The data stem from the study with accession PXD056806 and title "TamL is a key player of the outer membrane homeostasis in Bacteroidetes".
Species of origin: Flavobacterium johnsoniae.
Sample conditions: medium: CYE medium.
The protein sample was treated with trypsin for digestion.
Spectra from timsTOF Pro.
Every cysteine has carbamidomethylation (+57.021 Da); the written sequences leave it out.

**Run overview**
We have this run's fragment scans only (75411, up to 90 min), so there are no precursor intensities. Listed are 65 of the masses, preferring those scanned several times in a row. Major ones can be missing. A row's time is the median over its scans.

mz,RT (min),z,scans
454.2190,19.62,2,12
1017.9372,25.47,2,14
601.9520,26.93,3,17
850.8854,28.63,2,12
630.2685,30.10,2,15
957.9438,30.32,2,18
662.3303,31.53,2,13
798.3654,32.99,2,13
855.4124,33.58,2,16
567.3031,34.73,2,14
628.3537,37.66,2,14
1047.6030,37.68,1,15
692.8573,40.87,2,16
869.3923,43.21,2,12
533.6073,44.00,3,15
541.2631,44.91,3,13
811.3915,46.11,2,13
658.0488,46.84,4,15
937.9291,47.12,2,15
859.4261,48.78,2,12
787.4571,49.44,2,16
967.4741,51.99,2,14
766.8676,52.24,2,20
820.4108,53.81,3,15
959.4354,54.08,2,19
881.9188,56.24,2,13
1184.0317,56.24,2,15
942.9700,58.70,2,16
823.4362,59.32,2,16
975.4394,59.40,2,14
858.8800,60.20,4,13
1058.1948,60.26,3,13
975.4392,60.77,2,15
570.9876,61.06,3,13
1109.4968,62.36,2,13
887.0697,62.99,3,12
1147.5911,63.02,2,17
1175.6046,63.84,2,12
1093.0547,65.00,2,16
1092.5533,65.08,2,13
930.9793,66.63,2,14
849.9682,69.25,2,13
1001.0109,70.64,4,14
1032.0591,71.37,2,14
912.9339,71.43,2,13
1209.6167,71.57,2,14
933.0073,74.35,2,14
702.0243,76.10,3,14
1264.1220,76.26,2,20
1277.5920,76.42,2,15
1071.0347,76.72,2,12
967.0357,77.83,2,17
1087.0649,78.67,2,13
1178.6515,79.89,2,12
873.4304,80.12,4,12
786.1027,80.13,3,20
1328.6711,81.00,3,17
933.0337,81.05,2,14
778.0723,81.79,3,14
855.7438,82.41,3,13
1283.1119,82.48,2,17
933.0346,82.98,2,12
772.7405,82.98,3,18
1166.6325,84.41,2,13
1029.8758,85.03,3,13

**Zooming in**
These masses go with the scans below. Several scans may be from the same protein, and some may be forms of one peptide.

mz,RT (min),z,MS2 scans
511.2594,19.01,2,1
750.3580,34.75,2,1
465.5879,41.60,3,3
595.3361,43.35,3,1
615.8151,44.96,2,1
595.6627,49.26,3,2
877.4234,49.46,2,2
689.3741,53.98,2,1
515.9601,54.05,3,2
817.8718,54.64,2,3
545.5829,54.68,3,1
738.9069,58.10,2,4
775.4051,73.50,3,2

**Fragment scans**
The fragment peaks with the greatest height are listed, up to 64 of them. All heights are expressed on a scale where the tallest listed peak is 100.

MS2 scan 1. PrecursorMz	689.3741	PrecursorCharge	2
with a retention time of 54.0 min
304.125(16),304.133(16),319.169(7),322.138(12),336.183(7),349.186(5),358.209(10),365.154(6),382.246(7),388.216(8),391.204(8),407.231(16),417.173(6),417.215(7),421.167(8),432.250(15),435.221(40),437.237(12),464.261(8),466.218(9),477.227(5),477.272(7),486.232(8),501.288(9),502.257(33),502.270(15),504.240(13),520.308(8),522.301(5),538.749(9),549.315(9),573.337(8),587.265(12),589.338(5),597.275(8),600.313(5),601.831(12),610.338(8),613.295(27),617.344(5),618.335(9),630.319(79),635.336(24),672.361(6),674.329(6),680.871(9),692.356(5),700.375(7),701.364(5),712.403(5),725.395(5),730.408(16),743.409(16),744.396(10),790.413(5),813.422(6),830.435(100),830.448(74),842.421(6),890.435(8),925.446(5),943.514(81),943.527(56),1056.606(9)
Ranked matches: {"ASYILSLQGSNPK": "99%"}
Explained peaks: b3-H2O at 304.125, b3 at 322.138, y3 at 358.209, a4 at 407.231, b4-H2O at 417.215, b4 at 435.221, internal SYIL at 477.272, y5 at 502.257, y11-NH3(2+) at 601.831, y11(2+) at 610.338, y6-NH3 at 613.295, y6 at 630.319, b6 at 635.336, precursor-NH3(2+) at 680.871, y7-H2O at 725.395, b7-H2O at 730.408, y7 at 743.409, y8-NH3 at 813.422, y8 at 830.435, y9 at 943.527, y10 at 1056.606

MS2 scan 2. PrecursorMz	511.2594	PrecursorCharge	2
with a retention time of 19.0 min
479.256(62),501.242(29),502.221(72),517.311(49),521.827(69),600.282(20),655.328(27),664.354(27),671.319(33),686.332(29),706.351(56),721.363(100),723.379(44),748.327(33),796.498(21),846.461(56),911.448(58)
Ranked matches: {"DGKGM[Oxidation]IAWK": "90%"}
Explained peaks: y4 at 517.311, b6-H2O at 600.282, y5 at 664.354, b7-H2O at 671.319, y6 at 721.363

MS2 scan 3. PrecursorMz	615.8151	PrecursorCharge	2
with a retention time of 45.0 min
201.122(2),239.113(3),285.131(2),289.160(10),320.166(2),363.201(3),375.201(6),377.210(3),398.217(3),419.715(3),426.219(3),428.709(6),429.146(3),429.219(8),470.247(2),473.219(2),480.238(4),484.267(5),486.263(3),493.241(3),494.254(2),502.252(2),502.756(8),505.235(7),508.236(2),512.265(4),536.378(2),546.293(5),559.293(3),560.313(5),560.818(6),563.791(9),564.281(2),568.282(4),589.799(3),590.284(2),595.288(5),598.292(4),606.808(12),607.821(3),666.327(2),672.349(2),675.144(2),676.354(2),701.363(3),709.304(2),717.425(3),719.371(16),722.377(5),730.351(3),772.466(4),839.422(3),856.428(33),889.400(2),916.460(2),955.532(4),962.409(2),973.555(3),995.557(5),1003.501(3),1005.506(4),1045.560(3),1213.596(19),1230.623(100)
Ranked matches: {"NLFHTITN[Deamidated]GGR": "95%"}
Explained peaks: y3 at 289.160, b3 at 375.201, internal LFH at 398.217, y8-H2O(2+) at 419.715, y8(2+) at 428.709, a4 at 484.267, y9-H2O(2+) at 493.241, b4-H2O at 494.254, y9(2+) at 502.252, y5 at 505.235, b4 at 512.265, b5-H2O at 595.288, precursor-H2O(2+) at 606.808, y7-H2O at 701.363, y7 at 719.371, y8 at 856.428, y9 at 1003.501, precursor at 1230.623

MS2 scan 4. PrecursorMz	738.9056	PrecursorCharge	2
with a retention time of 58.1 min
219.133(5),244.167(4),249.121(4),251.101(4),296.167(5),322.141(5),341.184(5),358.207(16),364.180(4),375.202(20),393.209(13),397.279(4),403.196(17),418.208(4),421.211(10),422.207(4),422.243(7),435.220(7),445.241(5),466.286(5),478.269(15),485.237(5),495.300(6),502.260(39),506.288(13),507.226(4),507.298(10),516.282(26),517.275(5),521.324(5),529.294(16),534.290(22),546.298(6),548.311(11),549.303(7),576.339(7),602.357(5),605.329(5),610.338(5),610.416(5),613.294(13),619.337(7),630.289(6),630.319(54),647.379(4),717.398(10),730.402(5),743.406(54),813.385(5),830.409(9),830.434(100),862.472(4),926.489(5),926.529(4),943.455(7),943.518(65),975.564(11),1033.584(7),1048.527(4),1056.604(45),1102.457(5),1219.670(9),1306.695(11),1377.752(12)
Against scan 1, this peptide measures about 99.06 Da heavier. Shared peaks include that scan's y3, y5, y6, y7, y8, y9, y10 and y11(2+). Shifted by that mass: that scan's b3 to 421.211 (b4 here), b4 to 534.290 (b5 here).
Ranked matches: {"VASYILSLQGSNPK": "99%"}
Explained peaks: y2 at 244.167, internal SY at 251.101, internal ASY at 322.141, y3-NH3 at 341.184, y3 at 358.207, b4-H2O at 403.196, b4 at 421.211, y4 at 445.241, y5-NH3 at 485.237, y5 at 502.260, b5-H2O at 516.282, b5 at 534.290, y11(2+) at 610.338, y6-NH3 at 613.294, y6 at 630.319, b6 at 647.379, precursor-NH3(2+) at 730.402, y7 at 743.406, y8 at 830.434, y9-NH3 at 926.489, y9 at 943.518, b9 at 975.564, y10 at 1056.604, y11 at 1219.670, y12 at 1306.695, y13 at 1377.752

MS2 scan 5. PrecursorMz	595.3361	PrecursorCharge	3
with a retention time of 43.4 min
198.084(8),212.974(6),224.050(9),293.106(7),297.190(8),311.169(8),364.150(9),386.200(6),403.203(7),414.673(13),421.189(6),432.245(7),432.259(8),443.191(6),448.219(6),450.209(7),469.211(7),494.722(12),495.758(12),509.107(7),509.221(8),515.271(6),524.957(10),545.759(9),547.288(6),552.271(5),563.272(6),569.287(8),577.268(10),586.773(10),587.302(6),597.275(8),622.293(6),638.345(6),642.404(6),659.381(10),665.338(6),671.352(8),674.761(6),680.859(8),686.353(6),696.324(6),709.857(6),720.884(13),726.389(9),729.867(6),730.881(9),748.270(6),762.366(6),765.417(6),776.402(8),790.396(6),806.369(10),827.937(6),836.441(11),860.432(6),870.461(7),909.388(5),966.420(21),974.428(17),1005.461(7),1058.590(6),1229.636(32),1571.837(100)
Ranked matches: {"LVITQNGKEILNQDAK": "90%"}
Explained peaks: y13-H2O(2+) at 720.884, y13(2+) at 729.867, y9 at 1058.590, y11 at 1229.636, y14 at 1571.837

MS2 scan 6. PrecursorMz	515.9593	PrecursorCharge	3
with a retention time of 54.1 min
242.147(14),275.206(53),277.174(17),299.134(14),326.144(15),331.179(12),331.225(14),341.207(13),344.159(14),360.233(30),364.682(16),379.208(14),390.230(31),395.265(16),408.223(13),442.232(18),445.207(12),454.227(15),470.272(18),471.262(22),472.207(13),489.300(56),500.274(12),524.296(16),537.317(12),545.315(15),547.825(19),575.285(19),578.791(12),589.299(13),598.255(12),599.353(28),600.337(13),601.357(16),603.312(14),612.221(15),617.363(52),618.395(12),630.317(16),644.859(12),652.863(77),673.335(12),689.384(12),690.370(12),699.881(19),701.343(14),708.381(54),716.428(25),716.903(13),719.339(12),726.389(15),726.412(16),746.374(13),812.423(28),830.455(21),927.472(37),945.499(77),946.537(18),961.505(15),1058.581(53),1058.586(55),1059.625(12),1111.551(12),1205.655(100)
Ranked matches: {"IQVFIDNVQVDKK": "99%"}
Explained peaks: b2 at 242.147, y2 at 275.206, y3 at 390.230, internal IDNV at 442.232, b4-H2O at 470.272, b4-NH3 at 471.262, y4 at 489.300, y5-H2O at 599.353, y5-NH3 at 600.337, y5 at 617.363, y11(2+) at 652.863, y12-NH3(2+) at 708.381, y6 at 716.428, y12(2+) at 716.903, b7-H2O at 812.423, b7 at 830.455, y8-H2O at 927.472, y8 at 945.499, y9 at 1058.586, y10 at 1205.655

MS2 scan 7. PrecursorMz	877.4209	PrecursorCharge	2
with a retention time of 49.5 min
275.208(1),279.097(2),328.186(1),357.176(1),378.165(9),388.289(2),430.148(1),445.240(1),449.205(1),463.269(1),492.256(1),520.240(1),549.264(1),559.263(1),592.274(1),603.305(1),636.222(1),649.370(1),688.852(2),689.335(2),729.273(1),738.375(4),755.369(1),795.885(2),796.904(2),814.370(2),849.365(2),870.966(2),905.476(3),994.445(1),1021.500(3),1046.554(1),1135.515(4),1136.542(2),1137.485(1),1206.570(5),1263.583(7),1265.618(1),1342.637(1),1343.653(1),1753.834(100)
Ranked matches: {"YDVLGADDQEMELKK": "99%"}
Explained peaks: y2 at 275.208, b2 at 279.097, internal DVL at 328.186, internal LGAD at 357.176, b3 at 378.165, y3 at 388.289, y9-H2O(2+) at 559.263, y12(2+) at 688.852, y13(2+) at 738.375, y14(2+) at 795.885, b8 at 849.365, y7 at 905.476, y9 at 1135.515, y10 at 1206.570, y11 at 1263.583, precursor at 1753.834

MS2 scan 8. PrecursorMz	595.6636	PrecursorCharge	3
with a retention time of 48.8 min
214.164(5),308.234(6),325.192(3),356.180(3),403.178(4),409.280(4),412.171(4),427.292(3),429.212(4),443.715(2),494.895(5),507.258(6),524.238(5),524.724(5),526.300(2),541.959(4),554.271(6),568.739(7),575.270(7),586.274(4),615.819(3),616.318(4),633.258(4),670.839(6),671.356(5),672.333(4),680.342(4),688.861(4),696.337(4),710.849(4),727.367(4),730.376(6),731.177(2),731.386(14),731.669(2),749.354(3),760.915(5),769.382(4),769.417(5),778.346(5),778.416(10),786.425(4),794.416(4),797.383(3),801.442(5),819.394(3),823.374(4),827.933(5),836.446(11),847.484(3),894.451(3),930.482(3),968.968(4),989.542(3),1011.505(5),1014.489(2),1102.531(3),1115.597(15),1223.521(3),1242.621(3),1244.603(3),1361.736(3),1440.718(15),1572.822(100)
Ranked matches: {"LVITQN[Deamidated]GKEILNQDAK": "98%"}
Explained peaks: b3-H2O at 308.234, b4-H2O at 409.280, b4 at 427.292, y5 at 575.270, y11(2+) at 615.819, y11(2+) M+1 at 616.318, y12-H2O(2+) at 670.839, y13(2+) at 730.376, y14-NH3(2+) at 778.416, y7 at 801.442, y15-NH3(2+) at 827.933, y15(2+) at 836.446, y8 at 930.482, y10 at 1115.597, y14 at 1572.822

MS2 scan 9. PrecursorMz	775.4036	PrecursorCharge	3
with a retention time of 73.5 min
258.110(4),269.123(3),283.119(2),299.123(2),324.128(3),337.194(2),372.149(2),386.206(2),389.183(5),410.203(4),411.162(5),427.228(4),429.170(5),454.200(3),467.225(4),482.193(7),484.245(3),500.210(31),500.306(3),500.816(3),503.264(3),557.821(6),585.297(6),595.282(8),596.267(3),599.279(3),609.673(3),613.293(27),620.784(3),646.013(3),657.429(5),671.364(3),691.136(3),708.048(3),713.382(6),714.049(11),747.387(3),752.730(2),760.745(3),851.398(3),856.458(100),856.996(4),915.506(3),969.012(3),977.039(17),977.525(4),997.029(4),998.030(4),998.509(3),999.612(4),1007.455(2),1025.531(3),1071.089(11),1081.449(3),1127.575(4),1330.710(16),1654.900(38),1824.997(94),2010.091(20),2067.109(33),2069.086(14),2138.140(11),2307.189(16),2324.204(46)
Ranked matches: {"ADAGGQIGPNLTDDRWILGGGIK": "99%"}
Explained peaks: b3 at 258.110, internal GPN at 269.123, b5 at 372.149, b6-H2O at 482.193, b6 at 500.210, y9(2+) at 500.306, y10(2+) at 557.821, a7 at 585.297, b7-H2O at 595.282, b7-NH3 at 596.267, b7 at 613.293, y7 at 657.429, y21(3+) at 713.382, y16(2+) at 856.458, y18(2+) at 977.039, y19-NH3(2+) at 997.029, y9 at 999.612, y20-NH3(2+) at 1025.531, y12 at 1330.710, y15 at 1654.900, y17 at 1824.997, y19 at 2010.091, y20 at 2067.109, y21 at 2138.140, precursor at 2324.204

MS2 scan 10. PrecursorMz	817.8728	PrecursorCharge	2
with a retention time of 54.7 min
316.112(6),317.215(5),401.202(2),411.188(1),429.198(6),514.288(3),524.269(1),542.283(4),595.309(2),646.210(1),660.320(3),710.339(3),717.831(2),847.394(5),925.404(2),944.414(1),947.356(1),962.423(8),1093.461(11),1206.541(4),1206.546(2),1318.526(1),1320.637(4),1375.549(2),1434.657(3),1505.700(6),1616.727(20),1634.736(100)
Ranked matches: {"EADLLMDHDYDGIK": "99%"}
Explained peaks: b3 at 316.112, y3 at 317.215, a4 at 401.202, b4-H2O at 411.188, b4 at 429.198, a5 at 514.288, b5-H2O at 524.269, b5 at 542.283, y5 at 595.309, y11(2+) at 660.320, y6 at 710.339, y12(2+) at 717.831, y7 at 847.394, b8 at 925.404, y8-H2O at 944.414, y8 at 962.423, y9 at 1093.461, y10 at 1206.546, b11 at 1318.526, b12 at 1375.549, y12 at 1434.657, y13 at 1505.700, precursor at 1634.736

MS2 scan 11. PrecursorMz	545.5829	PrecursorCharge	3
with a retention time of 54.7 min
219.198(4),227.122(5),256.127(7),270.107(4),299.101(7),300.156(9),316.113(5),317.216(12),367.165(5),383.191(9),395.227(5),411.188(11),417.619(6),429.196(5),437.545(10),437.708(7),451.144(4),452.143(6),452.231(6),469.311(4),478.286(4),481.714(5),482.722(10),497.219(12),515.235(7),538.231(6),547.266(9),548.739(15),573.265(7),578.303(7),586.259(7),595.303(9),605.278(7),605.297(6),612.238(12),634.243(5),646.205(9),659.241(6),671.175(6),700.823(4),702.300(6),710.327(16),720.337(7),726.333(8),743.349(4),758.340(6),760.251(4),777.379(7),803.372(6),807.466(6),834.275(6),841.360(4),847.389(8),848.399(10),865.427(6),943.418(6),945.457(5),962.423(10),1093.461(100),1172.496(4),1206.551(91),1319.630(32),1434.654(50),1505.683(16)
The same neutral mass as scan 10, at another charge and at about the same time. The peaks in common include scan 10's y5, y6, y7, y8, y9, y10, y12 and y13.
Ranked matches: {"EADLLMDHDYDGIK": "99%"}
Explained peaks: internal ADL at 300.156, b3 at 316.113, y3 at 317.216, b4-H2O at 411.188, b4 at 429.196, internal DYDG at 451.144, y8(2+) at 481.714, internal LMDH at 497.219, y9-H2O(2+) at 538.231, y5 at 595.303, y6 at 710.327, y7 at 847.389, y8 at 962.423, y9 at 1093.461, y10 at 1206.551, y11 at 1319.630, y12 at 1434.654, y13 at 1505.683

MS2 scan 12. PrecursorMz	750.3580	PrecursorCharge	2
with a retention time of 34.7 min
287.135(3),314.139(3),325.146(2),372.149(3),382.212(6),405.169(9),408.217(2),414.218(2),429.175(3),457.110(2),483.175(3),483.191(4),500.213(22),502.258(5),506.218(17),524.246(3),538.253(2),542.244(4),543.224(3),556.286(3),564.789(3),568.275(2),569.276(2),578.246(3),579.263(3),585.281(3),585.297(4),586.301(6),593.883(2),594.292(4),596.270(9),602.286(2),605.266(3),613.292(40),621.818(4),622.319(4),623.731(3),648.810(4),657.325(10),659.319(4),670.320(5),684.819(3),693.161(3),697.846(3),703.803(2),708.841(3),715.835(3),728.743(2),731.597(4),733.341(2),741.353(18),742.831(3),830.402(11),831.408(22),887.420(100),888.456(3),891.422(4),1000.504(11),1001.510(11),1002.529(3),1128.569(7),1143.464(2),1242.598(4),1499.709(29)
Relative to scan 9, the neutral mass is about 824.49 Da lighter. Shared peaks include scan 9's b5, b6 and b7. Shifted by that mass, divided by the ion's charge: scan 9's y12 to 506.218 (y4 here), y15 to 830.402 (y7 here), y17 to 1000.504 (y9 here), y18(2+) to 564.789 (y10(2+) here), y20 to 1242.598 (y12 here).
Ranked matches: {"ADAGGQIGPNLTDDR": "99%"}
Explained peaks: b5 at 372.149, y3 at 405.169, b6-NH3 at 483.191, b6 at 500.213, y4 at 506.218, y10(2+) at 564.789, a7 at 585.297, b7-NH3 at 596.270, y5-NH3 at 602.286, b7 at 613.292, y12(2+) at 621.818, y12(2+) M+1 at 622.319, y13-NH3(2+) at 648.810, y13(2+) at 657.325, b8 at 670.320, y6 at 733.341, precursor-H2O(2+) at 741.353, y7 at 830.402, y8 at 887.420, y9 at 1000.504, y9 M+1 at 1001.510, y10 at 1128.569, y12 at 1242.598, precursor at 1499.709

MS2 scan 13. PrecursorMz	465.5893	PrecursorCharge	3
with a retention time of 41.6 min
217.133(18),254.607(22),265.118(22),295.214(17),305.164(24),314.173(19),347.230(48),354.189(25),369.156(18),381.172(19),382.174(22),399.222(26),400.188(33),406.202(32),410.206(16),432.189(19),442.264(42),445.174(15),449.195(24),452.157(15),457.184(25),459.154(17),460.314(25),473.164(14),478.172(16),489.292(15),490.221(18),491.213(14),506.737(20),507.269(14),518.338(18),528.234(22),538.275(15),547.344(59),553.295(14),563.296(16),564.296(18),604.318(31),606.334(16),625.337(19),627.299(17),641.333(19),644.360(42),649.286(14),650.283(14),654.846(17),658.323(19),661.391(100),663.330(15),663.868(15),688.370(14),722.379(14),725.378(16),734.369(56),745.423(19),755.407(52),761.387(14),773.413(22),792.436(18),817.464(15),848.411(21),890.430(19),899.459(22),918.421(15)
Ranked matches: {"AKLEYENSLSLK": "90%"}
Explained peaks: b3-H2O at 295.214, y3 at 347.230, b4 at 442.264, y4 at 460.314, y5 at 547.344, y6-NH3 at 644.360, y6 at 661.391, b6 at 734.369, b7 at 848.411, b8-NH3 at 918.421

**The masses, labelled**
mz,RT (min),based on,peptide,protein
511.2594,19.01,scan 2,DGKGM[Oxidation]IAWK,Cytochrome c oxidase cbb3-type subunit 3 (A0A1M7BGB3)
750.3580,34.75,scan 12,ADAGGQIGPNLTDDR,Cytochrome c oxidase cbb3-type subunit 3 (A0A1M7BGB3)
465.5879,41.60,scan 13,AKLEYENSLSLK,Cytochrome c oxidase cbb3-type subunit 3 (A0A1M7BGB3)
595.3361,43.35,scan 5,LVITQNGKEILNQDAK,Uncharacterized protein (A5FL81)
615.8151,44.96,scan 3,NLFHTITN[Deamidated]GGR,Cytochrome c oxidase cbb3-type subunit 3 (A0A1M7BGB3)
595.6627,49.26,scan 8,LVITQN[Deamidated]GKEILNQDAK,Uncharacterized protein (A5FL81)
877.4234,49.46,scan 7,YDVLGADDQEMELKK,Cytochrome c oxidase cbb3-type subunit 3 (A0A1M7BGB3)
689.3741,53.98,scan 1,ASYILSLQGSNPK,Cytochrome c oxidase cbb3-type subunit 3 (A0A1M7BGB3)
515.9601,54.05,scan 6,IQVFIDNVQVDKK,Uncharacterized protein (A5FL81)
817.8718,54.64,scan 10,EADLLMDHDYDGIK,Cytochrome c oxidase cbb3-type subunit 3 (A0A1M7BGB3)
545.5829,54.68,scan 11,EADLLMDHDYDGIK,Cytochrome c oxidase cbb3-type subunit 3 (A0A1M7BGB3)
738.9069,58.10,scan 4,VASYILSLQGSNPK,Cytochrome c oxidase cbb3-type subunit 3 (A0A1M7BGB3)
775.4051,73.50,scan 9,ADAGGQIGPNLTDDRWILGGGIK,Cytochrome c oxidase cbb3-type subunit 3 (A0A1M7BGB3)

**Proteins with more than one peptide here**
- Scans 1, 2, 3, 4, 7, 9, 10, 11, 12 and 13: 9 peptides of Cytochrome c oxidase cbb3-type subunit 3 (SAMN05444388_105283, A0A1M7BGB3). These scans cover residues 75-86, 107-120, 148-162, 213-255 and 266-279 of its 313 residues.
- Scans 5, 6 and 8: 2 peptides of Uncharacterized protein (Fjoh_0998, A5FL81). These scans cover residues 30-42 and 233-248 of its 252 residues.